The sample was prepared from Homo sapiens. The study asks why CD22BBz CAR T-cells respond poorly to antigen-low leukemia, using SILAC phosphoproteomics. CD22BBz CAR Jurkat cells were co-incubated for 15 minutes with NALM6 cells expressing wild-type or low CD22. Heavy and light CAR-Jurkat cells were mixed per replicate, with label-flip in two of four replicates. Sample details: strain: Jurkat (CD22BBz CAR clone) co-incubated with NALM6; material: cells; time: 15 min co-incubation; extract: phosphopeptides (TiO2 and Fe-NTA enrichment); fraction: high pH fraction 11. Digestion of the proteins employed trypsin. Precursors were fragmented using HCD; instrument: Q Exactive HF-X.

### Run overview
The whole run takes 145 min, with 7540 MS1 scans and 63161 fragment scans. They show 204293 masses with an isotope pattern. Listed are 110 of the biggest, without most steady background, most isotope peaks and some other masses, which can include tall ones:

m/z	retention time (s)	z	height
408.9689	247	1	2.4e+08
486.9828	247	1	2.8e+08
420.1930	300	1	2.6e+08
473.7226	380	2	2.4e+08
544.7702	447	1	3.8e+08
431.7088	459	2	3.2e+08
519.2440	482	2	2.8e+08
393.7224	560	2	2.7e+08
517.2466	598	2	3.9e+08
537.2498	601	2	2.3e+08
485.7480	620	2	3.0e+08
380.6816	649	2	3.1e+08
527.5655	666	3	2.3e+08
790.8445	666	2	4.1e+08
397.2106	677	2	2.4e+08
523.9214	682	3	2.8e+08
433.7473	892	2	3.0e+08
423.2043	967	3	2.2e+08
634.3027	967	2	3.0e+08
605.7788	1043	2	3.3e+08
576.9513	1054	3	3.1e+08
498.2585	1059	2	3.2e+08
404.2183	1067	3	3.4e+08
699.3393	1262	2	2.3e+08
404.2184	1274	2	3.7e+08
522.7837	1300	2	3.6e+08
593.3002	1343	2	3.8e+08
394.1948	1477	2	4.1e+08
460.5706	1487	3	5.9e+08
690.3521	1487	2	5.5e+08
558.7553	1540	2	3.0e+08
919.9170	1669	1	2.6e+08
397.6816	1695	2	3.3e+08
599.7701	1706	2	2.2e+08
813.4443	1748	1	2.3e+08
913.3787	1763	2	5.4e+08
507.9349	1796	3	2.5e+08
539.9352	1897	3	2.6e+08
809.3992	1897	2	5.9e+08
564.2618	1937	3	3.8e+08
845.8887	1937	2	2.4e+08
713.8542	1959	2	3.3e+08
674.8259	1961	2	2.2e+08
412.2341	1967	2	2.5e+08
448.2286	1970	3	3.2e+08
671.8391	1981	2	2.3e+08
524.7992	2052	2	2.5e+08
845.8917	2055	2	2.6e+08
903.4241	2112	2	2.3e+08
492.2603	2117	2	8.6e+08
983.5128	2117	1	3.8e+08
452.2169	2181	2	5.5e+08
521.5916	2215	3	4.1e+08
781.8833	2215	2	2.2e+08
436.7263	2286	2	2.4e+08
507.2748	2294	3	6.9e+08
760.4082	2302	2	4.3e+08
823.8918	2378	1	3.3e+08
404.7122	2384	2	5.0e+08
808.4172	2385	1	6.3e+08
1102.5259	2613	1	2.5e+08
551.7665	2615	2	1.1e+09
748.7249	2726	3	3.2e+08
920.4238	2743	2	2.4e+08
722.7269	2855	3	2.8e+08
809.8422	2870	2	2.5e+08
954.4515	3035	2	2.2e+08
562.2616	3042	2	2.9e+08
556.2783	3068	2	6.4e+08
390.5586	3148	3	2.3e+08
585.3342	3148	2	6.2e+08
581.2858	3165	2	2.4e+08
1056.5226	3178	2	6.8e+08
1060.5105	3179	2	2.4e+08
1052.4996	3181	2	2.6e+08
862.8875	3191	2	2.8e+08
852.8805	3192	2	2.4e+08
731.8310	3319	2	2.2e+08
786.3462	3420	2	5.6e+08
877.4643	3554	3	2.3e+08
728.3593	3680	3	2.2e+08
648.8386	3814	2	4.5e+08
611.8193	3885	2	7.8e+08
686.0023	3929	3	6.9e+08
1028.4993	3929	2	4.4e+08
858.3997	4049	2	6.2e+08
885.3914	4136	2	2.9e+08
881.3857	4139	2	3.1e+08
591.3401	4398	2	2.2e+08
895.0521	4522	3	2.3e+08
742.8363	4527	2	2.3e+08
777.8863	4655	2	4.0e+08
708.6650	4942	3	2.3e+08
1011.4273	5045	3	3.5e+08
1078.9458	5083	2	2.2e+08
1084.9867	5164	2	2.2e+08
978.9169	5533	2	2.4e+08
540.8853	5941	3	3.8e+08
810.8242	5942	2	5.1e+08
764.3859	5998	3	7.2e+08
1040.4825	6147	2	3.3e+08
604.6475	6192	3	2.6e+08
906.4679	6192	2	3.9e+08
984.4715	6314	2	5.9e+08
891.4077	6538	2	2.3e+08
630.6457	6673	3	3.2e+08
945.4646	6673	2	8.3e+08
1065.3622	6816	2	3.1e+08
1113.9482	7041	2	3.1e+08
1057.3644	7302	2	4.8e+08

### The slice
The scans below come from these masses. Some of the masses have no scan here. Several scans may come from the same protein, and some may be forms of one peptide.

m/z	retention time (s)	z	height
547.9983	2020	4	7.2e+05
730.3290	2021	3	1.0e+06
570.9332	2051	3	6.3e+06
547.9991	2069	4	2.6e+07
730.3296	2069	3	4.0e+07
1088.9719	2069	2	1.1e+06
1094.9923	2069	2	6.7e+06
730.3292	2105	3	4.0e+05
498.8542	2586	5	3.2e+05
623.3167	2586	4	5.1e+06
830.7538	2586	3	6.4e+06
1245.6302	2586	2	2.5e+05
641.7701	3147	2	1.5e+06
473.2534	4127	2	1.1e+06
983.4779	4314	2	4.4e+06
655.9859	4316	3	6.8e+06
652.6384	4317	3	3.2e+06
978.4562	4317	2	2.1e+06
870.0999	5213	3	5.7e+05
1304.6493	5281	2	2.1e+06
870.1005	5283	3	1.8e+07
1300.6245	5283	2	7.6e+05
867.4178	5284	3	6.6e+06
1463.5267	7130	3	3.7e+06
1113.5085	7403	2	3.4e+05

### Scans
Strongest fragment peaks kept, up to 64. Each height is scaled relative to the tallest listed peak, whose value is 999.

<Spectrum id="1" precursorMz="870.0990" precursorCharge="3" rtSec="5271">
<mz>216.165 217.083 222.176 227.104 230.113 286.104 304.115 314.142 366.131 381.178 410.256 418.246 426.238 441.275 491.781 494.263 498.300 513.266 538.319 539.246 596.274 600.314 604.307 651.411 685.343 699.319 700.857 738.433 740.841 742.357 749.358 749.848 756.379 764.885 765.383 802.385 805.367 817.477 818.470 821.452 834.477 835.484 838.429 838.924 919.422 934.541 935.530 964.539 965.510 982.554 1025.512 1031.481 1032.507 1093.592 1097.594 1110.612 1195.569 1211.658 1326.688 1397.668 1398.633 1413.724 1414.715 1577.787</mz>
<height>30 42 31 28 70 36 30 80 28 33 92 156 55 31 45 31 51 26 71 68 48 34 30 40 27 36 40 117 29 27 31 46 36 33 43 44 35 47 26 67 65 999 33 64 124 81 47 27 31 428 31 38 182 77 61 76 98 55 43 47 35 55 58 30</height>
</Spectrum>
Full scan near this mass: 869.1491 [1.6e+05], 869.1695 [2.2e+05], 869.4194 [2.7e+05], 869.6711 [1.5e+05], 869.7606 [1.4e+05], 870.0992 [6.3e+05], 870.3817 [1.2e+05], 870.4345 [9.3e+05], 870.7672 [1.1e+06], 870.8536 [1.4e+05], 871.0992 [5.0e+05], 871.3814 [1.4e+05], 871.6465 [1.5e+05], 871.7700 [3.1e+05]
Explained peaks:
mz,ion
222.18,y2 +AK(+4)
410.26,y4 +ST
538.32,y5 +Q
738.43,y7 +SL
835.48,y8 +P
418.25,y8++
982.55,y9 +F
491.78,y9++
1110.61,y10 +Q
1211.66,y11 +T
1326.69,y12 +D
1413.72,y13 +S
314.14,b2 +K(+4)T(ph)
596.27,b5 +PQG
919.42,b8 +PPE
1032.51,b9 +I
1195.57,b10 +Y
699.32,b12++ +SD
749.85,b13++ +T
817.48,y8-H2O
964.54,y9-H2O
1093.59,y10-NH3
216.17,b2-H3PO4
441.28,b4-H3PO4
498.30,b5-H3PO4
821.45,b8-H3PO4
934.54,b9-H3PO4
1097.59,b10-H3PO4
700.86,b13-H3PO4++
740.84,b13-H2O++
764.89,b14-H3PO4++
805.37,b14-NH3++
838.43,b15-H3PO4++
217.08,internal DT
227.10,internal PE
230.11,internal TQ
286.10,internal SDT-H2O
304.12,internal SDT
366.13,internal YSD
381.18,internal GPPE
426.24,internal PSLQ
513.27,internal PSLQS
765.38,b14-H3PO4++ M+1
838.92,b15-H3PO4++ M+1
Putative peptide: K(+4)T(ph)PQGPPEIYSDTQFPSLQSTAK(+4) - 99%
Protein: Protein CDV3 homolog (CDV3, Q9UKY7)

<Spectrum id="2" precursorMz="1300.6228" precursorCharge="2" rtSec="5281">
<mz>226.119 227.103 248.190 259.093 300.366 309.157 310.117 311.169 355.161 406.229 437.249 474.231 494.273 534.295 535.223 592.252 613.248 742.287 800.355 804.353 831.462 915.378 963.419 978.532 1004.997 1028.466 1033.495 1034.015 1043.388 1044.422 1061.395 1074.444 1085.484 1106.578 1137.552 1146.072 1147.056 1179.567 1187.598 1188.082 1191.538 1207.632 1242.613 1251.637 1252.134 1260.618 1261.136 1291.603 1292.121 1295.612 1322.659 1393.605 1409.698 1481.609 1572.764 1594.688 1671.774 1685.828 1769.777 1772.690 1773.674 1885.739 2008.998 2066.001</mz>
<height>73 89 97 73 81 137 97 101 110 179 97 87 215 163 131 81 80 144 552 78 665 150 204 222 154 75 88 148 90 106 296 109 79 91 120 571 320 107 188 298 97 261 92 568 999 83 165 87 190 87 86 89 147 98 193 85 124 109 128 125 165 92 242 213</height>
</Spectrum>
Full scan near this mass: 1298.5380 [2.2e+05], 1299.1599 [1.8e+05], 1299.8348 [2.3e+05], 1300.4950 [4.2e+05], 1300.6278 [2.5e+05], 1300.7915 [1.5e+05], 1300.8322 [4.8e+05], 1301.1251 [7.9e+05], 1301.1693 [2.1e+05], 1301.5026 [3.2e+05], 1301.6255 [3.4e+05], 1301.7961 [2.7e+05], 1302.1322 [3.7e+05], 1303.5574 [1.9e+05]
Explained peaks:
mz,ion
406.23,y4
534.30,y5 +Q
831.46,y8 +PSL
978.53,y9 +F
1106.58,y10 +Q
1207.63,y11 +T
1322.66,y12 +D
1409.70,y13 +S
1572.76,y14 +Y
1685.83,y15 +I
2009.00,y18 +PPE
1005.00,y18++
2066.00,y19 +G
1033.50,y19++
1146.07,y21++ +PQ
310.12,b2 +KT(ph)
535.22,b4 +PQ
592.25,b5 +G
1028.47,b9
1191.54,b10 +Y
1393.61,b12 +SD
1769.78,b15 +TQF
1137.55,y21-NH3++
1187.60,y22-H3PO4++
437.25,b4-H3PO4
494.27,b5-H3PO4
1295.61,b12-H3PO4
1671.77,b15-H3PO4
1251.64,p-H3PO4++
1291.60,p-H2O++
1292.12,p-NH3++
226.12,internal PQ
227.10,internal PE
1252.13,p-H3PO4++ M+1
Putative peptide: KT(ph)PQGPPEIYSDTQFPSLQSTAK - 99%
Protein: Protein CDV3 homolog (CDV3, Q9UKY7)

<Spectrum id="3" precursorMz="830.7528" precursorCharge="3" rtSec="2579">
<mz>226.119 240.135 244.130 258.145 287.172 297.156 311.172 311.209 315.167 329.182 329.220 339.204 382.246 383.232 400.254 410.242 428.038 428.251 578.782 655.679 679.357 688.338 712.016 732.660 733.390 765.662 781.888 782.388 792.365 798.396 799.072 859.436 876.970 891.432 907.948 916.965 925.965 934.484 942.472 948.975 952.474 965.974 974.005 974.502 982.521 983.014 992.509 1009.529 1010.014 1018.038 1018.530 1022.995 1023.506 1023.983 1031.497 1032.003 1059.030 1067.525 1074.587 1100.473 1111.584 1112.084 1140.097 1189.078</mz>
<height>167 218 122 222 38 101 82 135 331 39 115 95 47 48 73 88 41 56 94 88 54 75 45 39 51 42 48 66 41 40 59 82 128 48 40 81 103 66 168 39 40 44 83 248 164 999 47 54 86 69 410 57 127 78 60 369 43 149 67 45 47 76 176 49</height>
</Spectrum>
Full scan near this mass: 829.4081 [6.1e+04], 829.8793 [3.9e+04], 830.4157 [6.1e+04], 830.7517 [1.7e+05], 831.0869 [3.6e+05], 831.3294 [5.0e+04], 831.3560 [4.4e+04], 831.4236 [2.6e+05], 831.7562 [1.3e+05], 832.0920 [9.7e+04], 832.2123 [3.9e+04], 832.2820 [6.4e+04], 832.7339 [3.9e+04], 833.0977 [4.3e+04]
Explained peaks:
mz,ion
859.44,y6
925.97,y14++
1032.00,y16++ +PD
1067.53,y17++ +A
1189.08,y20++ +GSV
258.15,b3 +IGS
428.25,b5 +VA
942.47,y7-H3PO4
1074.59,y8-H3PO4
876.97,y14-H3PO4++
916.97,y14-H2O++
934.48,y15-H3PO4++
983.01,y16-H3PO4++
1023.00,y16-H2O++
1018.53,y17-H3PO4++
1111.58,y19-H3PO4++
1140.10,y20-H3PO4++
240.14,b3-H2O
339.20,b4-H2O
410.24,b5-H2O
400.25,a5
226.12,internal GSV-H2O
244.13,internal GSV
311.17,internal TIN-H2O
315.17,internal GSVA
329.18,internal TIN
1023.51,y16-H2O++ M+1
1112.08,y19-H3PO4++ M+1
Putative peptide: IGSVAPDTINNHVK(+4)T(ph)C(cam)R(+6)EEQK(+4) - 95%
Protein: Nuclear receptor-binding protein (NRBP1, Q9UHY1)

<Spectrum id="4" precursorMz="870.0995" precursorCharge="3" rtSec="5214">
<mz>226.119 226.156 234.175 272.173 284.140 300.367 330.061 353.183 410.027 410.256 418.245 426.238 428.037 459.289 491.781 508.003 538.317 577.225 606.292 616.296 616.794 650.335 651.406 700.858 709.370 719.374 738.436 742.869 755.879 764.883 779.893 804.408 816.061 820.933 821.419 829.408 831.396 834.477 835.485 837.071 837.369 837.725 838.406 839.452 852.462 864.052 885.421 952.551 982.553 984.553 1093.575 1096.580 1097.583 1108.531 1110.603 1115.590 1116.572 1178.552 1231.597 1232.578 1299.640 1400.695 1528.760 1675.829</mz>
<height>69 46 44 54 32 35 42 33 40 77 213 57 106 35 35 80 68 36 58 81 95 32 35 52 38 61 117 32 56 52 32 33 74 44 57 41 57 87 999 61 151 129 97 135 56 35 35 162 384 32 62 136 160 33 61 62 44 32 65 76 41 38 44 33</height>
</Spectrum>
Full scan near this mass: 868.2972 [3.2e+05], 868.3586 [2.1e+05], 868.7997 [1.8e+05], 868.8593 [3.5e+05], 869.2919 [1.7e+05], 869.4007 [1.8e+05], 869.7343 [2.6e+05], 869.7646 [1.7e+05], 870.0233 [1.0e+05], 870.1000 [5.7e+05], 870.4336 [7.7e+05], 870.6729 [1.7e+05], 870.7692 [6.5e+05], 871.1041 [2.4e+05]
Same precursor as scan 1. A modification may sit on another residue here, which would move the fragments between the two sites. The peaks in common include scan 1's y4, y5, y7, y8, y8++, y9, y9++ and y10.
Explained peaks:
mz,ion
410.26,y4
538.32,y5 +Q
651.41,y6 +L
738.44,y7 +S
835.49,y8 +P
418.25,y8++
982.55,y9 +F
491.78,y9++
1110.60,y10 +Q
885.42,y15++
234.18,b2 +K(+4)T
459.29,b4 +PQ
839.45,b8
952.55,b9 +I
1115.59,b10 +Y
1093.58,y10-NH3
779.89,y14-H3PO4++
1097.58,b10-H2O
1299.64,b12-H3PO4
650.34,b12-H3PO4++
1400.70,b13-H3PO4
700.86,b13-H3PO4++
1528.76,b14-H3PO4
764.88,b14-H3PO4++
1675.83,b15-H3PO4
838.41,b15-H3PO4++
226.12,internal PQ
426.24,internal PSLQ
606.29,internal PQGPPE
Putative peptide: K(+4)TPQGPPEIYS(ph)DTQFPSLQSTAK(+4) - 98%
Protein: Protein CDV3 homolog (CDV3, Q9UKY7)

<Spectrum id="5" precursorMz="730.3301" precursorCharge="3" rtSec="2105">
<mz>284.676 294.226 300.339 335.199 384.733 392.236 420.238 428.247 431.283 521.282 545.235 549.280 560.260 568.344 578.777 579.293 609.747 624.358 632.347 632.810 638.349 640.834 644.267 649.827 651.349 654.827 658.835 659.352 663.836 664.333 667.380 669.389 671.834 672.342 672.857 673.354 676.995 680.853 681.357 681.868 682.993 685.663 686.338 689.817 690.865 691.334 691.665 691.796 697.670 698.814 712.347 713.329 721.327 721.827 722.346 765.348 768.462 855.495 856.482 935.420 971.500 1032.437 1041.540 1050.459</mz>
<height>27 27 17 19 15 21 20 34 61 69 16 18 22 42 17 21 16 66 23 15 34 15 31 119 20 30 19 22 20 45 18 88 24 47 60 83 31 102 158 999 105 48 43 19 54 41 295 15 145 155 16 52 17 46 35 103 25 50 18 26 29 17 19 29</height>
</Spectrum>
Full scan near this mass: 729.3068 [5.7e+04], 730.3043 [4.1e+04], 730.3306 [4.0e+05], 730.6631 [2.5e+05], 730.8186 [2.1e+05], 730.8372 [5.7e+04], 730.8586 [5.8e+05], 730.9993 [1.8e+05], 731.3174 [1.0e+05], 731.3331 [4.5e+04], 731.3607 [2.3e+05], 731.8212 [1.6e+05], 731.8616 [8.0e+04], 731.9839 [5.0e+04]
Explained peaks:
mz,ion
294.23,y2 +IR(+6)
431.28,y3 +H
568.34,y4 +H
284.68,y4++
669.39,y5 +T
335.20,y5++
768.46,y6 +V
384.73,y6++
855.50,y7 +S
428.25,y7++
1041.54,y9 +GE
521.28,y9++
549.28,b4
765.35,b6 +TD
663.84,y12-H3PO4++
935.42,b8-H3PO4
1050.46,b9-H3PO4
697.67,p-H3PO4+++
Putative peptide: R(+6)EEQTDTS(ph)DGESVTHHIR(+6) - 55%; or R(+6)EEQTDT(ph)SDGESVTHHIR(+6) - 40%
Protein: Guanine nucleotide-binding protein-like 1 (GNL1, P36915)

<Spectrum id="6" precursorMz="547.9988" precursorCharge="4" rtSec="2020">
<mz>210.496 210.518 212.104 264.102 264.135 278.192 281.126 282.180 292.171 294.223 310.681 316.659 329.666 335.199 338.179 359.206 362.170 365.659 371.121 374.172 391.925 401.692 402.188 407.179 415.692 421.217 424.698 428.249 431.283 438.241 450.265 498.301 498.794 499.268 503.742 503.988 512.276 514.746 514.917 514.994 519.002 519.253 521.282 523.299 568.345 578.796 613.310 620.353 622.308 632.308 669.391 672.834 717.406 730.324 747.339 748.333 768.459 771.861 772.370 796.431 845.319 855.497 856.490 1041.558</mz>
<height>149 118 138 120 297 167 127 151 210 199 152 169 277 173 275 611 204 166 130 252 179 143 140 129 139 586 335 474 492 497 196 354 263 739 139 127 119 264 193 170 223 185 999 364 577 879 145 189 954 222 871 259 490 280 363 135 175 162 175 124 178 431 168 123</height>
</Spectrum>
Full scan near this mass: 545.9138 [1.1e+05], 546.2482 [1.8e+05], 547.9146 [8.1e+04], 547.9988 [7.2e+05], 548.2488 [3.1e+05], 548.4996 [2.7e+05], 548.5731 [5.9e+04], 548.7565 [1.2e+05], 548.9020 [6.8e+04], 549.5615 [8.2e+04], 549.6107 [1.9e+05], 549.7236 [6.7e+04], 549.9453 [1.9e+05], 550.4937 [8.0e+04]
Explained peaks:
mz,ion
294.22,y2 +IR(+6)
431.28,y3 +H
568.35,y4 +H
669.39,y5 +T
335.20,y5++
768.46,y6 +V
855.50,y7 +S
428.25,y7++
1041.56,y9 +GE
521.28,y9++
578.80,y10++ +D
622.31,y11++ +S
672.83,y12++ +T
292.17,b2 +R(+6)E
421.22,b3 +E
845.32,b6 +QT(ph)D
512.28,y9-H2O++
613.31,y11-H2O++
771.86,y14-H3PO4++
632.31,b5-H3PO4
316.66,b5-H3PO4++
747.34,b6-H3PO4
374.17,b6-H3PO4++
424.70,b7-H3PO4++
730.32,p+++
772.37,y14-H3PO4++ M+1
Putative peptide: R(+6)EEQT(ph)DTSDGESVTHHIR(+6) - 99%
Protein: Guanine nucleotide-binding protein-like 1 (GNL1, P36915)

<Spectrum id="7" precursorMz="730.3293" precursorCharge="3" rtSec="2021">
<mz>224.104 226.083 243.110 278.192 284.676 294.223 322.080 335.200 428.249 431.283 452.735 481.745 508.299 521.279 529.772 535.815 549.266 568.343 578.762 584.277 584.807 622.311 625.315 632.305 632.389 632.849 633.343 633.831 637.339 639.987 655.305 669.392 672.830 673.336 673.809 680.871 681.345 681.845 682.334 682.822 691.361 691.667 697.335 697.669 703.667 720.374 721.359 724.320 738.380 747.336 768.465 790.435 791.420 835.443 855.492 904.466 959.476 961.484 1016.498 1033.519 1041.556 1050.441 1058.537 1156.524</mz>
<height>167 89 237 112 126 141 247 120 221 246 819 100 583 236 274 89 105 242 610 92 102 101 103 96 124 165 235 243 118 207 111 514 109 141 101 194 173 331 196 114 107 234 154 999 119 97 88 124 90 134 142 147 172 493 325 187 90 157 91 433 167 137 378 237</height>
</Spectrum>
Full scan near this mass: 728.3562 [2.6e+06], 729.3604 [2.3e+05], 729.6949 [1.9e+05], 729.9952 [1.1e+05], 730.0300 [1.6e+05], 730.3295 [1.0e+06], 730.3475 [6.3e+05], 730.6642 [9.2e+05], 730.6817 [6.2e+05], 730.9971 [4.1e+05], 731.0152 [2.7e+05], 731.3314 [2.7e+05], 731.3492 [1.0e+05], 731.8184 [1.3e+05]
The same neutral mass as scan 6, in a different charge state and at about the same time. Recurring here: that scan's y5++, y6, y7, y7++, y9, y9++, y11++ and y12++.
Explained peaks:
mz,ion
294.22,y2 +IR(+6)
431.28,y3 +H
568.34,y4 +H
284.68,y4++
669.39,y5 +T
335.20,y5++
768.47,y6 +V
855.49,y7 +S
428.25,y7++
1041.56,y9 +GE
521.28,y9++
622.31,y11++ +SD
672.83,y12++ +T
632.31,b5-H3PO4
747.34,b6-H3PO4
1050.44,b9-H3PO4
697.67,p-H3PO4+++
724.32,p-H2O+++
673.34,y12++ M+1
Putative peptide: R(+6)EEQT(ph)DTSDGESVTHHIR(+6) - 98%
Protein: Guanine nucleotide-binding protein-like 1 (GNL1, P36915)

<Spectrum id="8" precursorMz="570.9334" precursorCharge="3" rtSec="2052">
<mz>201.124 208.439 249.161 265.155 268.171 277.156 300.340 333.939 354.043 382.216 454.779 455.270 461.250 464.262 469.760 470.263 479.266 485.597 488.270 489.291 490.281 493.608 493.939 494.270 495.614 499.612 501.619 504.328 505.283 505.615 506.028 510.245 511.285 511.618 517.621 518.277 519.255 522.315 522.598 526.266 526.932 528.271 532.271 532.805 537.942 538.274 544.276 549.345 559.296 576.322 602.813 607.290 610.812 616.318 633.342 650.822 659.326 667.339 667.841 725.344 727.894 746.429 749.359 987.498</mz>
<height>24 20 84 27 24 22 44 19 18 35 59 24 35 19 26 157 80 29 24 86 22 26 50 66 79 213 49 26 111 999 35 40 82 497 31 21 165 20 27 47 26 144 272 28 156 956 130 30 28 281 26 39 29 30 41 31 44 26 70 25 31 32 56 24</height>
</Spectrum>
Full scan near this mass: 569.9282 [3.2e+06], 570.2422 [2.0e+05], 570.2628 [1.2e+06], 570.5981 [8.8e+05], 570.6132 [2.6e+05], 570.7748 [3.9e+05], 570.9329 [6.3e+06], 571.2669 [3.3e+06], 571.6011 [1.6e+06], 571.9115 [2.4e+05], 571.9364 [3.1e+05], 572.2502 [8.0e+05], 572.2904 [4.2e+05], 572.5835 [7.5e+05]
Explained peaks:
mz,ion
268.17,y2 +SR(+6)
382.22,y3 +N
576.32,b5
633.34,b6 +G
746.43,b7 +L
454.78,b8++ +R(+6)
538.27,b9++ +S(ph)
519.26,y9-H3PO4++
559.30,b5-NH3
616.32,b6-NH3
489.29,b9-H3PO4++
532.81,b10-H3PO4++
Putative peptide: R(+6)GLQDGLR(+6)S(ph)SS(ph)NSR(+6) - 65%; or R(+6)GLQDGLR(+6)SS(ph)S(ph)NSR(+6) - 15%; or R(+6)GLQDGLR(+6)S(ph)S(ph)SNSR(+6) - 15%
Protein: Guanine nucleotide-binding protein-like 1 (GNL1, P36915)

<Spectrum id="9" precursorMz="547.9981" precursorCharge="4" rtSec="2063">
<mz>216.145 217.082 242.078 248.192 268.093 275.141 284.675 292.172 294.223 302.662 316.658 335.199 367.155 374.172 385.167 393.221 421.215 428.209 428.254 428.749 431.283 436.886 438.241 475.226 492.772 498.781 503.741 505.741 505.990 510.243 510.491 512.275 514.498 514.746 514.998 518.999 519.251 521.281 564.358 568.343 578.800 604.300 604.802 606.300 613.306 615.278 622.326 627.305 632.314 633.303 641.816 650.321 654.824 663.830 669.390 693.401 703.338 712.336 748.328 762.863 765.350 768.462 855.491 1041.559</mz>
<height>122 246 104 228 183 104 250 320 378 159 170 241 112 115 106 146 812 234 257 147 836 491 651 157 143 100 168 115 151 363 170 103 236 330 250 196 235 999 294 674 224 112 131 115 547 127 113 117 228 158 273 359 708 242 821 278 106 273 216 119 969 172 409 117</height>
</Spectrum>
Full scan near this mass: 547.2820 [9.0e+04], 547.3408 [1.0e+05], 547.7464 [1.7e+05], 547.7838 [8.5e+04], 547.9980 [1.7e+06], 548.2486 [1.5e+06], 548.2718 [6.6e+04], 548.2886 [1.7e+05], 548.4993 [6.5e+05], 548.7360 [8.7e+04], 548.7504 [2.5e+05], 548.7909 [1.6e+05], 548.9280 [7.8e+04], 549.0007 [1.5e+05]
The same neutral mass as scan 7, in a different charge state. A modification may sit on another residue here, which would move the fragments between the two sites. Shared peaks include that scan's y4++, y5, y5++, y6, y7, y7++, y9 and y9++.
Explained peaks:
mz,ion
294.22,y2 +IR(+6)
431.28,y3 +H
216.15,y3++
568.34,y4 +H
284.68,y4++
669.39,y5 +T
335.20,y5++
768.46,y6 +V
855.49,y7 +S
428.25,y7++
492.77,y8++ +E
1041.56,y9 +G
521.28,y9++
578.80,y10++ +D
292.17,b2 +R(+6)E
421.22,b3 +E
275.14,b4++ +Q
650.32,b5 +T
765.35,b6 +D
512.28,y9-H2O++
613.31,y11-H3PO4++
663.83,y12-H3PO4++
632.31,b5-H2O
316.66,b5-H2O++
748.33,b6-NH3
374.17,b6-H2O++
393.22,a3
622.33,a5
217.08,internal TD
Putative peptide: R(+6)EEQTDTS(ph)DGESVTHHIR(+6) - 95%
Protein: Guanine nucleotide-binding protein-like 1 (GNL1, P36915)

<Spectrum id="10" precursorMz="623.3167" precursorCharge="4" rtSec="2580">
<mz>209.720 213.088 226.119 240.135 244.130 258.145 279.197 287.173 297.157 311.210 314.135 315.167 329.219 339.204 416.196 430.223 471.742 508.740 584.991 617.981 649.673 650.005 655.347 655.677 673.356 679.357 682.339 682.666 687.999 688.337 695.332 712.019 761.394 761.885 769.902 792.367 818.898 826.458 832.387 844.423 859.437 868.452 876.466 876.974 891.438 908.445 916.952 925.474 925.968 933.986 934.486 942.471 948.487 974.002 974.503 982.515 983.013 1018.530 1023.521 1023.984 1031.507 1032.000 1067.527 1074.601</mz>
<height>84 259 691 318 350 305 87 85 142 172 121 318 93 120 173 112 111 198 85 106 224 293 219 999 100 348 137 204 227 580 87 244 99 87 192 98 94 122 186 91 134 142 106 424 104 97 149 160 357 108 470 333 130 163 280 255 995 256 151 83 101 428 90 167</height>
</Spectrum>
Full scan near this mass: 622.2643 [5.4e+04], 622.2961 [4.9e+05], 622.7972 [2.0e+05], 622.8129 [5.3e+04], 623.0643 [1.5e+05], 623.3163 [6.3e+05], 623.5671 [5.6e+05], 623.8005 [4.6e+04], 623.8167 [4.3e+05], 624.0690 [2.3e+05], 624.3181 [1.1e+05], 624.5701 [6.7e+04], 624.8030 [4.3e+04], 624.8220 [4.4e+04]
The same neutral mass as scan 3, at another charge and at about the same time. The peaks in common include that scan's b3, y6, y14++, y16++ and y17++.
Explained peaks:
mz,ion
279.20,y2 +QK(+4)
859.44,y6
430.22,y6++
761.89,y11++
818.90,y12++ +N
925.97,y14++ +TI
1032.00,y16++ +PD
688.34,y16+++
1067.53,y17++ +A
712.02,y17+++
258.15,b3 +IGS
942.47,y7-H3PO4
471.74,y7-H3PO4++
1074.60,y8-H3PO4
769.90,y12-H3PO4++
826.46,y13-H3PO4++
876.97,y14-H3PO4++
916.95,y14-H2O++
934.49,y15-H3PO4++
983.01,y16-H3PO4++
1018.53,y17-H3PO4++
240.14,b3-H2O
339.20,b4-H2O
213.09,internal PD
226.12,internal GSV-H2O
244.13,internal GSV
314.14,internal PDT
315.17,internal GSVA
Putative peptide: IGSVAPDTINNHVK(+4)T(ph)C(cam)R(+6)EEQK(+4) - 99%
Protein: Nuclear receptor-binding protein (NRBP1, Q9UHY1)

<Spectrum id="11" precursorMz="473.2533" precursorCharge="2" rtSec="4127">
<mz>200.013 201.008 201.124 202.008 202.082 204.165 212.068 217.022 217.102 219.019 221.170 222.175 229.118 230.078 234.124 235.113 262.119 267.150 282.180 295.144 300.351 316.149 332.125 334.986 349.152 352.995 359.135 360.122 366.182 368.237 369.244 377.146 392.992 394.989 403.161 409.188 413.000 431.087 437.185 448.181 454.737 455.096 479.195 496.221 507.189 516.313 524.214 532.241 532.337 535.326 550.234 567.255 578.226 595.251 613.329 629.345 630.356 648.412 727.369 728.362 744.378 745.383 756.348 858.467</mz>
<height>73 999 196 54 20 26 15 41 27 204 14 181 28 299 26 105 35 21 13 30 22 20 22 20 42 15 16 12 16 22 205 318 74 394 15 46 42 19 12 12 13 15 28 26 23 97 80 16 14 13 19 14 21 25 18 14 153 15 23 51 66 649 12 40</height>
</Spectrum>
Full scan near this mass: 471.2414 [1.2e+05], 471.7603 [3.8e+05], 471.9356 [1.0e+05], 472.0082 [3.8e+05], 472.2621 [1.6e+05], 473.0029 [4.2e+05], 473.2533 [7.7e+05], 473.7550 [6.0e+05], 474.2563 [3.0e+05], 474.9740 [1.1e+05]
Explained peaks:
mz,ion
222.18,y2 +AK(+4)
369.24,y3 +F
516.31,y4 +F
630.36,y5 +N
745.38,y6 +D
858.47,y7 +L
201.12,b2 +SL
316.15,b3 +D
204.17,y2-H2O
613.33,y5-NH3
727.37,y6-H2O
728.36,y6-NH3
366.18,internal FFA
377.15,internal DNF
409.19,internal NFF
524.21,internal DNFF
Putative peptide: SLDNFFAK(+4) - 99%
Protein: Protein CDV3 homolog (CDV3, Q9UKY7)

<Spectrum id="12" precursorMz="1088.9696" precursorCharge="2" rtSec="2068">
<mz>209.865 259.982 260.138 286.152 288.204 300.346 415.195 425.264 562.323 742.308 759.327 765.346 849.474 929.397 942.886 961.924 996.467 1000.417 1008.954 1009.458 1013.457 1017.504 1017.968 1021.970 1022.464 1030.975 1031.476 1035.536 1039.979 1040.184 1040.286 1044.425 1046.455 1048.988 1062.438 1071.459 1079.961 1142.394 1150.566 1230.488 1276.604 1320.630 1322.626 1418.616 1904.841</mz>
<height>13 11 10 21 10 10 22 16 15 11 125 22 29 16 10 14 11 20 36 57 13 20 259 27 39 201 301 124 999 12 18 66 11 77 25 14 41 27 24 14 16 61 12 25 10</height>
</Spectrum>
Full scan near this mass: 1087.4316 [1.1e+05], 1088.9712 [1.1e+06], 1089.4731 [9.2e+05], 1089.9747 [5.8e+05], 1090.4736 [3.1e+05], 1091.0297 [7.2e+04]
Explained peaks:
mz,ion
288.20,y2 +IR
425.26,y3 +H
562.32,y4 +H
849.47,y7 +SVT
1035.54,y9 +GE
1150.57,y10 +D
1418.62,y12 +TS(ph)
286.15,b2 +RE
415.20,b3 +E
759.33,b6 +QTD
1142.39,b9 +TS(ph)D
1320.63,y12-H3PO4
961.92,y17-H3PO4++
742.31,b6-NH3
929.40,b8-H3PO4
1044.43,b9-H3PO4
1230.49,b11-H3PO4
1904.84,b17-H3PO4
1039.98,p-H3PO4++
1079.96,p-H2O++
Putative peptide: REEQTDTS(ph)DGESVTHHIR - 65%; or REEQTDT(ph)SDGESVTHHIR - 35%
Protein: Guanine nucleotide-binding protein-like 1 (GNL1, P36915)

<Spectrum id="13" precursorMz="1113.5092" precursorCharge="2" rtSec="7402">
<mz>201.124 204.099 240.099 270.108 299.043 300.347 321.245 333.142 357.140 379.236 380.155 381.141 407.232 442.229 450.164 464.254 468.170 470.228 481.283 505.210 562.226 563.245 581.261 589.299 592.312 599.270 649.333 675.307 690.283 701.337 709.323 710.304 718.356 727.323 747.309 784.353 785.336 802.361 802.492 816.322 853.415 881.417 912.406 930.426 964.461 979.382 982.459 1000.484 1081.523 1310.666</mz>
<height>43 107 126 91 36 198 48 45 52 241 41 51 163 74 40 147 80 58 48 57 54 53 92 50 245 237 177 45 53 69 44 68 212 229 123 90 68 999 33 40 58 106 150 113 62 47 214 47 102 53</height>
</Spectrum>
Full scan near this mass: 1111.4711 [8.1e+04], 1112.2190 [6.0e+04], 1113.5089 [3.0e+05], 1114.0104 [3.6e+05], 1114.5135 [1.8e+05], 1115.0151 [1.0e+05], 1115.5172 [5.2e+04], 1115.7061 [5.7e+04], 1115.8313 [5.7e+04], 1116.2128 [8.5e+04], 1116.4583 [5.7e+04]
Explained peaks:
mz,ion
204.10,y2 +QG
333.14,y3 +E
802.36,y8
930.43,y9 +Q
505.21,b4
562.23,b5 +G
690.28,b6 +Q
747.31,b7 +G
784.35,y8-H2O
785.34,y8-NH3
912.41,y9-H2O
407.23,b4-H3PO4
464.25,b5-H3PO4
592.31,b6-H3PO4
649.33,b7-H3PO4
816.32,b8-H2O
979.38,b9-H2O
1000.48,b10-H3PO4
201.12,internal TV
270.11,internal PGD
357.14,internal PGDS
470.23,internal PGDSL
599.27,internal PGDSLE
Putative peptide: (pyro)-QLS(ph)LGQGSYTVVQPGDSLEQG - 90%
Protein: FERM domain-containing protein 8 (FRMD8, Q9BZ67)

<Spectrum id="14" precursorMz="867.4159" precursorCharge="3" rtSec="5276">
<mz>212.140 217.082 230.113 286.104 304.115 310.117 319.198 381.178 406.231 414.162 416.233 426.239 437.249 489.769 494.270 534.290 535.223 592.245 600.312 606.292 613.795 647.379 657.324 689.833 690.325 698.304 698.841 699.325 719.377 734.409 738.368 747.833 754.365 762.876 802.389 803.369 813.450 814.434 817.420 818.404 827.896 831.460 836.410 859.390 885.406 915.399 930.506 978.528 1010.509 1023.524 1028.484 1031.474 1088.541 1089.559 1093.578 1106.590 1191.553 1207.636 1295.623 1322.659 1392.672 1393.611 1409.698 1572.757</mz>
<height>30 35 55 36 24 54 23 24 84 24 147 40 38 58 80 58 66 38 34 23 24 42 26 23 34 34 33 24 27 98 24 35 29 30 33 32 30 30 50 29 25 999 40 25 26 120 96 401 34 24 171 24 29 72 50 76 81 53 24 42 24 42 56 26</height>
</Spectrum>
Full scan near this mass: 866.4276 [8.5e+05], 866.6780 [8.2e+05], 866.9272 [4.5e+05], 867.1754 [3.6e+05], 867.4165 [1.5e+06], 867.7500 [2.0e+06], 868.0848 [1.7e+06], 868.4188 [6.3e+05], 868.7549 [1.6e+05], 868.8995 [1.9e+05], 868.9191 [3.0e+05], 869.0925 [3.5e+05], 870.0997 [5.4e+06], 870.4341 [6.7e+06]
The same neutral mass as scan 2, in a different charge state and at about the same time. The peaks in common include scan 2's y5, y8, y9, y10, y11, y12, y13 and y14.
Explained peaks:
mz,ion
319.20,y3 +TAK
406.23,y4 +S
534.29,y5 +Q
647.38,y6 +L
734.41,y7 +S
831.46,y8 +P
416.23,y8++
978.53,y9 +F
489.77,y9++
1106.59,y10 +Q
1207.64,y11 +T
1322.66,y12 +D
1409.70,y13 +S
1572.76,y14 +Y
310.12,b2 +KT(ph)
535.22,b4 +PQ
592.25,b5 +G
915.40,b8 +PPE
1028.48,b9 +I
1191.55,b10 +Y
1393.61,b12 +SD
747.83,b13++ +T
885.41,b15++ +QF
813.45,y8-H2O
814.43,y8-NH3
1089.56,y10-NH3
1392.67,y13-NH3
1088.54,y20-H2O++
212.14,b2-H3PO4
437.25,b4-H3PO4
494.27,b5-H3PO4
817.42,b8-H3PO4
930.51,b9-H3PO4
1093.58,b10-H3PO4
1295.62,b12-H3PO4
698.84,b13-H3PO4++
762.88,b14-H3PO4++
836.41,b15-H3PO4++
217.08,internal DT
230.11,internal TQ
286.10,internal SDT-H2O
304.12,internal SDT
381.18,internal GPPE
426.24,internal PSLQ
606.29,internal PQGPPE
Putative peptide: KT(ph)PQGPPEIYSDTQFPSLQSTAK - 99%
Protein: Protein CDV3 homolog (CDV3, Q9UKY7)

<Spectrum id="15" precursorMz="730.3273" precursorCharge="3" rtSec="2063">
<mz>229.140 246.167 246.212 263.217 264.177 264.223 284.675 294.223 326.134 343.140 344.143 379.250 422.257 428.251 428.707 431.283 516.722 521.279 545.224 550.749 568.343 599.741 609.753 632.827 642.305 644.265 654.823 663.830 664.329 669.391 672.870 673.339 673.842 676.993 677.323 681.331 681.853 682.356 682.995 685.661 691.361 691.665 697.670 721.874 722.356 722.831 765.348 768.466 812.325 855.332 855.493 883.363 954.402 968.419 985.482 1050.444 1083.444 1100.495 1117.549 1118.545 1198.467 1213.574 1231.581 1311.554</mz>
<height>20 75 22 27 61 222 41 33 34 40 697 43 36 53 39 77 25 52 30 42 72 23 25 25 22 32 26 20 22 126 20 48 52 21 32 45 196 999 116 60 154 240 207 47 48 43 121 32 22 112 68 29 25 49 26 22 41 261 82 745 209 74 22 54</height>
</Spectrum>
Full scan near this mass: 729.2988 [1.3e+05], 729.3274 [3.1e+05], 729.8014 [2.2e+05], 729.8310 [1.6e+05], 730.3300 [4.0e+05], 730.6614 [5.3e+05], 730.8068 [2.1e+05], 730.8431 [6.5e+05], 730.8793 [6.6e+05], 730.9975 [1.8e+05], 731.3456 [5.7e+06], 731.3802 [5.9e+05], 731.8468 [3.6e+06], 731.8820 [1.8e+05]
The same neutral mass as scan 9, at another charge and at about the same time. Recurring here: scan 9's y3, y4, y4++, y5, y6, y7, y7++ and y9++.
Explained peaks:
mz,ion
294.22,y2 +IR(+6)
431.28,y3 +H
568.34,y4 +H
284.68,y4++
669.39,y5 +T
768.47,y6 +V
855.49,y7 +S
428.25,y7++
521.28,y9++ +GE
765.35,b6
663.83,y12-H3PO4++
1050.44,b9-H3PO4
264.18,a2
697.67,p-H3PO4+++
664.33,y12-H3PO4++ M+1
Putative peptide: R(+6)EEQTDTS(ph)DGESVTHHIR(+6) - 55%; or R(+6)EEQTDT(ph)SDGESVTHHIR(+6) - 35%
Protein: Guanine nucleotide-binding protein-like 1 (GNL1, P36915)

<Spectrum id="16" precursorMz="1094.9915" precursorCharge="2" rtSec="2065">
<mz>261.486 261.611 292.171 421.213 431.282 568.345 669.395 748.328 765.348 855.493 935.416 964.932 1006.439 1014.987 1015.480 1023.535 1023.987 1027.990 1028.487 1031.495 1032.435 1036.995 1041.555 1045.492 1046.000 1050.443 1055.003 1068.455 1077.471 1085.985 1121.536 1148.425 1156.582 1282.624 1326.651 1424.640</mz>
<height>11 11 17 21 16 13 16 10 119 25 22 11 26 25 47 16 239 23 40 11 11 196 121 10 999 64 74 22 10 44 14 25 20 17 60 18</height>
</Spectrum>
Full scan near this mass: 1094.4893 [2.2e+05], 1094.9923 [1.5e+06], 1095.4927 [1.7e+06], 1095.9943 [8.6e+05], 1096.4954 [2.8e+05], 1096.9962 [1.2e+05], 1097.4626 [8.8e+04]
Same neutral mass as scan 6, in a different charge state. A modification may sit on another residue here, which would move the fragments between the two sites. Shared peaks include scan 6's b2, b3, y3, y4, y5, y7 and y9.
Explained peaks:
mz,ion
431.28,y3 +HIR(+6)
568.35,y4 +H
669.40,y5 +T
855.49,y7 +SV
1041.56,y9 +GE
1156.58,y10 +D
1424.64,y12 +TS(ph)
292.17,b2 +R(+6)E
421.21,b3 +E
765.35,b6 +QTD
1148.43,b9 +TS(ph)D
1023.54,y9-H2O
1326.65,y12-H3PO4
964.93,y17-H3PO4++
748.33,b6-NH3
935.42,b8-H3PO4
1050.44,b9-H3PO4
1046.00,p-H3PO4++
1085.99,p-H2O++
Putative peptide: R(+6)EEQTDTS(ph)DGESVTHHIR(+6) - 60%; or R(+6)EEQTDT(ph)SDGESVTHHIR(+6) - 35%
Protein: Guanine nucleotide-binding protein-like 1 (GNL1, P36915)

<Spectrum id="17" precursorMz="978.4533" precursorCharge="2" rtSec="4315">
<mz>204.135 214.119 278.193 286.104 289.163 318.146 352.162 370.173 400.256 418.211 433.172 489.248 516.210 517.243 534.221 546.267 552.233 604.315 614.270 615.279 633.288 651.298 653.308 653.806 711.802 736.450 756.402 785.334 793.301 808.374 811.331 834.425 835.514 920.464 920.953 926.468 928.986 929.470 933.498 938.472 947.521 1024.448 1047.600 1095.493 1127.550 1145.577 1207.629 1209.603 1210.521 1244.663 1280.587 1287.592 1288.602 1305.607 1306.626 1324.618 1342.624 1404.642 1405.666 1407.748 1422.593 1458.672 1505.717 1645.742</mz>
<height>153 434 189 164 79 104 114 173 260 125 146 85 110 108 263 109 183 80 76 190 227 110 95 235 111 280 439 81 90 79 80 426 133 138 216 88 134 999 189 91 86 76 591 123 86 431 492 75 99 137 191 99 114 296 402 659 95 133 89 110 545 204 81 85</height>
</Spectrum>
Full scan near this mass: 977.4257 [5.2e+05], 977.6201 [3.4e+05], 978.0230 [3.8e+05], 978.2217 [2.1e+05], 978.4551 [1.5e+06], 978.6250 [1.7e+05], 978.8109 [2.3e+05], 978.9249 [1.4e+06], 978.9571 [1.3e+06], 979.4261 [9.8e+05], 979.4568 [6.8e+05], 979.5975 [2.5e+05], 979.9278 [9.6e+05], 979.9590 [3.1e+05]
Explained peaks:
mz,ion
204.14,y2 +GK
400.26,y4 +PV
834.43,y7 +PRT(ph)
933.50,y8 +V
1145.58,y10 +PD
1305.61,y11 +C(cam)
653.31,y11++
1505.72,y13 +TV
552.23,b5
651.30,b6 +V
811.33,b7 +C(cam)
736.45,y7-H3PO4
835.51,y8-H3PO4
1047.60,y10-H3PO4
1127.55,y10-H2O
1207.63,y11-H3PO4
1287.59,y11-H2O
604.32,y11-H3PO4++
1407.75,y13-H3PO4
286.10,b3-H2O
433.17,b4-H2O
534.22,b5-H2O
633.29,b6-H2O
1458.67,b13-H3PO4
929.47,p-H3PO4++
1288.60,y11-H2O M+1
Putative peptide: DTSFTVC(cam)PDVPRT(ph)PVGK - 99%
Protein: M-phase inducer phosphatase 3 (CDC25C, P30307)

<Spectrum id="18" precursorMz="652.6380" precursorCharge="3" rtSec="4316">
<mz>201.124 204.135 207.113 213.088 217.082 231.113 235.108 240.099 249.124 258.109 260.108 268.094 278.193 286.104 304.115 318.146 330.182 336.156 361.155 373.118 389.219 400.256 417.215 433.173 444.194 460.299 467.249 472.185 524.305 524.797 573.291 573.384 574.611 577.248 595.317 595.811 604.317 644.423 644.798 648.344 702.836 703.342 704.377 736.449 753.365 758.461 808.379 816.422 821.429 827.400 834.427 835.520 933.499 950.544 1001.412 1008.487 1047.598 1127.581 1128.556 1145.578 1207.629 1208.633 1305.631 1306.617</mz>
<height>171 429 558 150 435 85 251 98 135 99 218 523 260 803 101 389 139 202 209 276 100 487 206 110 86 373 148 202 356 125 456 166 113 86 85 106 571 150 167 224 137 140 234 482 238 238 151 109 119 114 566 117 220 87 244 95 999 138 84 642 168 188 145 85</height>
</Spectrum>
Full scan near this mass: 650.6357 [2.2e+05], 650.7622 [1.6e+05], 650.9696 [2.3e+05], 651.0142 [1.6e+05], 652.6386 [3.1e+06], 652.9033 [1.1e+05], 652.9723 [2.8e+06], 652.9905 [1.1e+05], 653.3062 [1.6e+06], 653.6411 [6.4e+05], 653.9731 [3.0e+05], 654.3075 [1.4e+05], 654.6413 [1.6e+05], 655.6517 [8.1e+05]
The same neutral mass as scan 17, in a different charge state and at about the same time. Recurring here: that scan's y2, y4, y7, y8 and y10.
Explained peaks:
mz,ion
204.14,y2 +GK
400.26,y4 +PV
834.43,y7 +PRT(ph)
933.50,y8 +V
467.25,y8++
1145.58,y10 +PD
573.29,y10++
702.84,y12++ +VC(cam)
753.37,y13++ +T
217.08,b2 +DT
304.12,b3 +S
736.45,y7-H3PO4
816.42,y7-H2O
835.52,y8-H3PO4
950.54,y9-H3PO4
1047.60,y10-H3PO4
1128.56,y10-NH3
524.31,y10-H3PO4++
1207.63,y11-H3PO4
604.32,y11-H3PO4++
644.80,y11-NH3++
704.38,y13-H3PO4++
821.43,y15-H3PO4++
286.10,b3-H2O
433.17,b4-H2O
201.12,internal TV
207.11,internal SF-CO
213.09,internal PD
231.11,internal FT-H2O
235.11,internal SF
249.12,internal FT
260.11,internal VC(cam)
318.15,internal TSF-H2O
336.16,internal TSF
361.16,internal TVC(cam)
373.12,internal C(cam)PD
472.19,internal VC(cam)PD
703.34,y12++ M+1
1208.63,y11-H3PO4 M+1
Putative peptide: DTSFTVC(cam)PDVPRT(ph)PVGK - 99%
Protein: M-phase inducer phosphatase 3 (CDC25C, P30307)

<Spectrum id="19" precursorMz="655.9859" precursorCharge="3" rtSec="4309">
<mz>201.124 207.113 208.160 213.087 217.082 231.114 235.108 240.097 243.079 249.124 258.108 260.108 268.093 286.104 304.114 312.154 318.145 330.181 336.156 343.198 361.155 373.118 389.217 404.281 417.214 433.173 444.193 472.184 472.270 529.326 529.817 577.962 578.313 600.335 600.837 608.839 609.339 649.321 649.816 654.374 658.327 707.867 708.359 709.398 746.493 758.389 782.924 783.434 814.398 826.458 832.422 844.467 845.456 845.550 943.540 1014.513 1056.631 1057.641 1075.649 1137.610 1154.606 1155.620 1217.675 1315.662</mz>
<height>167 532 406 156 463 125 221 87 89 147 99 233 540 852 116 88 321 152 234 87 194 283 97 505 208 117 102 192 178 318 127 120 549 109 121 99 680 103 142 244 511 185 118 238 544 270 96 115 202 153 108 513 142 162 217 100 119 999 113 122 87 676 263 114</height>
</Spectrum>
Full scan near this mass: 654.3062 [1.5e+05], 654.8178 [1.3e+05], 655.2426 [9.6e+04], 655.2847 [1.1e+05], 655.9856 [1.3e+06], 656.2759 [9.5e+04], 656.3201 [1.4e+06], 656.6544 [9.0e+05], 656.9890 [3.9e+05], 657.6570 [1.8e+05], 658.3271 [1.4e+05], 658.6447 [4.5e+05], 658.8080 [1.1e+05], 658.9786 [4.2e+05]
Relative to scan 18, this peptide measures about 10.04 Da heavier. The peaks in common include that scan's b2 and b3. Shifted by that mass, divided by the ion's charge: that scan's y7 to 844.47, y8 to 943.54, y8++ to 472.27, y10 to 1155.62, y10++ to 578.31.
Explained peaks:
mz,ion
208.16,y2 +GK(+4)
404.28,y4 +PV
844.47,y7 +PR(+6)T(ph)
943.54,y8 +V
472.27,y8++
1155.62,y10 +PD
578.31,y10++
1315.66,y11 +C(cam)
658.33,y11++
707.87,y12++ +V
758.39,y13++ +T
217.08,b2 +DT
304.11,b3 +S
746.49,y7-H3PO4
826.46,y7-H2O
1057.64,y10-H3PO4
1137.61,y10-H2O
529.33,y10-H3PO4++
1217.68,y11-H3PO4
609.34,y11-H3PO4++
649.32,y11-H2O++
649.82,y11-NH3++
709.40,y13-H3PO4++
782.92,y14-H3PO4++
286.10,b3-H2O
433.17,b4-H2O
201.12,internal TV
207.11,internal SF-CO
213.09,internal PD
231.11,internal FT-H2O
235.11,internal SF
249.12,internal FT
260.11,internal VC(cam)
312.15,internal PDV
318.15,internal TSF-H2O
336.16,internal TSF
361.16,internal TVC(cam)
373.12,internal C(cam)PD
472.18,internal VC(cam)PD
Putative peptide: DTSFTVC(cam)PDVPR(+6)T(ph)PVGK(+4) - 99%
Protein: M-phase inducer phosphatase 3 (CDC25C, P30307)

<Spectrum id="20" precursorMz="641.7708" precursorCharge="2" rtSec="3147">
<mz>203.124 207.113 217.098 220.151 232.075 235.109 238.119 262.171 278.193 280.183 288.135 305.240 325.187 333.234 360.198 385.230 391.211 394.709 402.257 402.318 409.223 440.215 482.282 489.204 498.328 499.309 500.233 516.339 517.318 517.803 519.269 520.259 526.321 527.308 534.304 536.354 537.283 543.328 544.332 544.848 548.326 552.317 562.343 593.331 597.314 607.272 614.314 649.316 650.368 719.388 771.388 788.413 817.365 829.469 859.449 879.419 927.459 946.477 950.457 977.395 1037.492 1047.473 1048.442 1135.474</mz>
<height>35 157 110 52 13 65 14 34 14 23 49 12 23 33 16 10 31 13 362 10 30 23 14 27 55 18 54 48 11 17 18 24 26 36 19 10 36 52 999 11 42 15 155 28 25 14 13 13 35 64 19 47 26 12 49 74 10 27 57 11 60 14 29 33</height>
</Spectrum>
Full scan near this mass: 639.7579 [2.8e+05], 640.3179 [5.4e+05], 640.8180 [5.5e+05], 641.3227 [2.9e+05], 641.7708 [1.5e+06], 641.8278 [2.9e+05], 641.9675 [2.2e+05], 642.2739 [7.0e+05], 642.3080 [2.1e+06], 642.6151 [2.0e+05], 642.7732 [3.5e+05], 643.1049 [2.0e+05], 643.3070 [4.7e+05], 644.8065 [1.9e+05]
Explained peaks:
mz,ion
280.18,y2 +EK(+4)
409.22,y3 +E
537.28,y4 +Q
650.37,y5 +L
817.37,y6 +S(ph)
977.40,y7 +C(cam)
489.20,y7++
1048.44,y8 +A
1135.47,y9 +S
235.11,b2 +FS
262.17,y2-H2O
391.21,y3-H2O
519.27,y4-H2O
520.26,y4-NH3
719.39,y6-H3PO4
360.20,y6-H3PO4++
879.42,y7-H3PO4
440.22,y7-H3PO4++
950.46,y8-H3PO4
1037.49,y9-H3PO4
217.10,b2-H2O
288.14,b3-H2O
207.11,a2
500.23,internal LQEE
Putative peptide: FSAC(cam)S(ph)LQEEK(+4) - 99%
Protein: Hyccin (HYCC1, Q9BYI3)

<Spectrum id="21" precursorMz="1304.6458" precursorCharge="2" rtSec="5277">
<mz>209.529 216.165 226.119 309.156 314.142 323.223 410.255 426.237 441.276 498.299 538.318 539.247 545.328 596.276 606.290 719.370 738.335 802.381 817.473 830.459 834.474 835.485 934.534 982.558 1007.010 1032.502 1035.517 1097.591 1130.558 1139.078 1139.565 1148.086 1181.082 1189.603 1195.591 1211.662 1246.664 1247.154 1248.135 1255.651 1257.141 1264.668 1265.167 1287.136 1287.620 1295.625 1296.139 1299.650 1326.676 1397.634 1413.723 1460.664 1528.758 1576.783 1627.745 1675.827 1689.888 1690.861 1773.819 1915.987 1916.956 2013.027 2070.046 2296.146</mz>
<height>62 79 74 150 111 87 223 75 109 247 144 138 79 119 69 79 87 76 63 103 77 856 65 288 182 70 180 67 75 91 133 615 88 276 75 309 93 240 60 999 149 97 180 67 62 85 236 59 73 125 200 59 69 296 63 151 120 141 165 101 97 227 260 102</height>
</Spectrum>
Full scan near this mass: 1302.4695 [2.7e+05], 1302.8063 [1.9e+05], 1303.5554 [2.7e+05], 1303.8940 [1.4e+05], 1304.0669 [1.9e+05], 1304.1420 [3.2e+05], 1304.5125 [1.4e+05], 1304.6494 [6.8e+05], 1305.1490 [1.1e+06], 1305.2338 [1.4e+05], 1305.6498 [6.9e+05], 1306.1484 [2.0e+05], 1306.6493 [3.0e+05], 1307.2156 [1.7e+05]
The same neutral mass as scan 4, at another charge. A modification may sit on another residue here, which would move the fragments between the two sites. The peaks in common include that scan's y4, y5, y8 and y9.
Explained peaks:
mz,ion
323.22,y3 +TAK(+4)
410.26,y4 +S
538.32,y5 +Q
835.49,y8 +PSL
982.56,y9 +F
1211.66,y11 +TQ
1326.68,y12 +D
1413.72,y13 +S
1576.78,y14 +Y
1689.89,y15 +I
1915.99,y17 +PE
2013.03,y18 +P
1007.01,y18++
2070.05,y19 +G
1035.52,y19++
1148.09,y21++ +PQ
314.14,b2 +K(+4)T(ph)
539.25,b4 +PQ
596.28,b5 +G
1032.50,b9
1195.59,b10 +Y
1397.63,b12 +SD
1773.82,b15 +TQF
817.47,y8-H2O
1139.08,y21-H2O++
1139.57,y21-NH3++
1189.60,y22-H3PO4++
216.17,b2-H3PO4
441.28,b4-H3PO4
498.30,b5-H3PO4
934.53,b9-H3PO4
1097.59,b10-H3PO4
1299.65,b12-H3PO4
1528.76,b14-H3PO4
1675.83,b15-H3PO4
1255.65,p-H3PO4++
1295.63,p-H2O++
1296.14,p-NH3++
226.12,internal PQ
426.24,internal PSLQ
606.29,internal PQGPPE
Putative peptide: K(+4)T(ph)PQGPPEIYSDTQFPSLQSTAK(+4) - 99%
Protein: Protein CDV3 homolog (CDV3, Q9UKY7)

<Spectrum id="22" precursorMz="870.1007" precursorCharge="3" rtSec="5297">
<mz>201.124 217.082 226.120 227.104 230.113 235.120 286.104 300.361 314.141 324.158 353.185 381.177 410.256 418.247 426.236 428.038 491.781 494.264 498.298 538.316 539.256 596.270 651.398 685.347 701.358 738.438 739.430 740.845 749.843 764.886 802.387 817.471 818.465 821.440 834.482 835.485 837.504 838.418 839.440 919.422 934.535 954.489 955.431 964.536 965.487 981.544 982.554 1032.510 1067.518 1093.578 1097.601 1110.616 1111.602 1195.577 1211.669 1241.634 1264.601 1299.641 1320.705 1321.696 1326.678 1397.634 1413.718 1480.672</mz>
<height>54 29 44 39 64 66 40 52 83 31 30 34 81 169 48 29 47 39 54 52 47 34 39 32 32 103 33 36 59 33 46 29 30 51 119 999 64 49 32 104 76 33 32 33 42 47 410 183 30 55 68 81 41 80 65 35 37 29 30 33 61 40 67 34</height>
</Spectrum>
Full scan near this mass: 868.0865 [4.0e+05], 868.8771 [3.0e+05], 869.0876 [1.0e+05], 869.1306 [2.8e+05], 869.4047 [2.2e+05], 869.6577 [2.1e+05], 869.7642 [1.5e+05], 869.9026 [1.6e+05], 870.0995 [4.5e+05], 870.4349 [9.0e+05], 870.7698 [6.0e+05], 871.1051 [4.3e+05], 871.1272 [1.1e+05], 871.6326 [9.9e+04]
Same neutral mass as scan 21, in a different charge state and at about the same time. Shared peaks include scan 21's b12, y4, y5, y8, y9, y11, y12 and y13.
Explained peaks:
mz,ion
410.26,y4
538.32,y5 +Q
651.40,y6 +L
738.44,y7 +S
835.49,y8 +P
418.25,y8++
982.55,y9 +F
491.78,y9++
1110.62,y10 +Q
1211.67,y11 +T
1326.68,y12 +D
1413.72,y13 +S
314.14,b2 +K(+4)T(ph)
539.26,b4 +PQ
596.27,b5 +G
919.42,b8 +PPE
1032.51,b9 +I
1195.58,b10 +Y
1397.63,b12 +SD
749.84,b13++ +T
817.47,y8-H2O
818.47,y8-NH3
964.54,y9-H2O
1093.58,y10-NH3
498.30,b5-H3PO4
821.44,b8-H3PO4
934.54,b9-H3PO4
1097.60,b10-H3PO4
1264.60,b11-H2O
1299.64,b12-H3PO4
1480.67,b13-H2O
740.85,b13-H2O++
764.89,b14-H3PO4++
838.42,b15-H3PO4++
201.12,internal SL
217.08,internal DT
226.12,internal PQ
227.10,internal PE
230.11,internal TQ
324.16,internal PPE
381.18,internal GPPE
426.24,internal PSLQ
Putative peptide: K(+4)T(ph)PQGPPEIYSDTQFPSLQSTAK(+4) - 99%
Protein: Protein CDV3 homolog (CDV3, Q9UKY7)

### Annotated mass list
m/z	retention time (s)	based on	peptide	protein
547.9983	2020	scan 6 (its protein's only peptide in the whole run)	R(+6)EEQT(ph)DTSDGESVTHHIR(+6)	GNL1 (rests on one peptide)
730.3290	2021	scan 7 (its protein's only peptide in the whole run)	R(+6)EEQT(ph)DTSDGESVTHHIR(+6)	GNL1 (rests on one peptide)
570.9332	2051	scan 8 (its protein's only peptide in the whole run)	R(+6)GLQDGLR(+6)S(ph)SS(ph)NSR(+6) (site uncertain)	GNL1 (rests on one peptide)
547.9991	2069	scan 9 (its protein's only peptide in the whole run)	R(+6)EEQTDTS(ph)DGESVTHHIR(+6)	GNL1 (rests on one peptide)
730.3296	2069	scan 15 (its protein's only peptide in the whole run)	R(+6)EEQTDTS(ph)DGESVTHHIR(+6) (site uncertain)	GNL1 (rests on one peptide)
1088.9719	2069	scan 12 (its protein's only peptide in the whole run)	REEQTDTS(ph)DGESVTHHIR (site uncertain)	GNL1 (rests on one peptide)
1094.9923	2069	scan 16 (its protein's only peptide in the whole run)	R(+6)EEQTDTS(ph)DGESVTHHIR(+6) (site uncertain)	GNL1 (rests on one peptide)
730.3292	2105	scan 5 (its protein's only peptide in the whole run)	R(+6)EEQTDTS(ph)DGESVTHHIR(+6) (site uncertain)	GNL1 (rests on one peptide)
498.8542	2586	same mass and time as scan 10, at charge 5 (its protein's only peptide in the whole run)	IGSVAPDTINNHVK(+4)T(ph)C(cam)R(+6)EEQK(+4)	NRBP1 (rests on one peptide)
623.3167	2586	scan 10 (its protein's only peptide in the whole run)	IGSVAPDTINNHVK(+4)T(ph)C(cam)R(+6)EEQK(+4)	NRBP1 (rests on one peptide)
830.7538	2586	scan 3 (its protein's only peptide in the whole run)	IGSVAPDTINNHVK(+4)T(ph)C(cam)R(+6)EEQK(+4)	NRBP1 (rests on one peptide)
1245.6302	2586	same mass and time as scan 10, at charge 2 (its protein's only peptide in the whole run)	IGSVAPDTINNHVK(+4)T(ph)C(cam)R(+6)EEQK(+4)	NRBP1 (rests on one peptide)
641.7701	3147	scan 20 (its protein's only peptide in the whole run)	FSAC(cam)S(ph)LQEEK(+4)	HYCC1 (rests on one peptide)
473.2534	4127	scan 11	SLDNFFAK(+4)	CDV3
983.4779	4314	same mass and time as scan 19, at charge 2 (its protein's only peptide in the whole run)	DTSFTVC(cam)PDVPR(+6)T(ph)PVGK(+4)	CDC25C (rests on one peptide)
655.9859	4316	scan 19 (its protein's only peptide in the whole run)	DTSFTVC(cam)PDVPR(+6)T(ph)PVGK(+4)	CDC25C (rests on one peptide)
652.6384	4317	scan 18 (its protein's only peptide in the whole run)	DTSFTVC(cam)PDVPRT(ph)PVGK	CDC25C (rests on one peptide)
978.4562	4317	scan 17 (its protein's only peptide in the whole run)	DTSFTVC(cam)PDVPRT(ph)PVGK	CDC25C (rests on one peptide)
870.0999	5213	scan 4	K(+4)TPQGPPEIYS(ph)DTQFPSLQSTAK(+4)	CDV3
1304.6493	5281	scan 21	K(+4)T(ph)PQGPPEIYSDTQFPSLQSTAK(+4)	CDV3
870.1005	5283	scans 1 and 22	K(+4)T(ph)PQGPPEIYSDTQFPSLQSTAK(+4)	CDV3
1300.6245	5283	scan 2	KT(ph)PQGPPEIYSDTQFPSLQSTAK	CDV3
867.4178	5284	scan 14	KT(ph)PQGPPEIYSDTQFPSLQSTAK	CDV3
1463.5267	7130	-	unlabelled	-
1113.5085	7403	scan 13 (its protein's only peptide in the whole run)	(pyro)-QLS(ph)LGQGSYTVVQPGDSLEQG	FRMD8 (rests on one peptide)

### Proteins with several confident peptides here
- Scans 1, 2, 4, 11, 14, 21 and 22: 2 peptides of Protein CDV3 homolog (CDV3, Q9UKY7). These scans cover residues 8-15 and 181-203 of its 258 residues.
- Scans 5, 6, 7, 8, 9, 12, 15 and 16: 2 peptides of Guanine nucleotide-binding protein-like 1 (GNL1, P36915). These scans cover residues 24-37 and 44-61 of its 607 residues.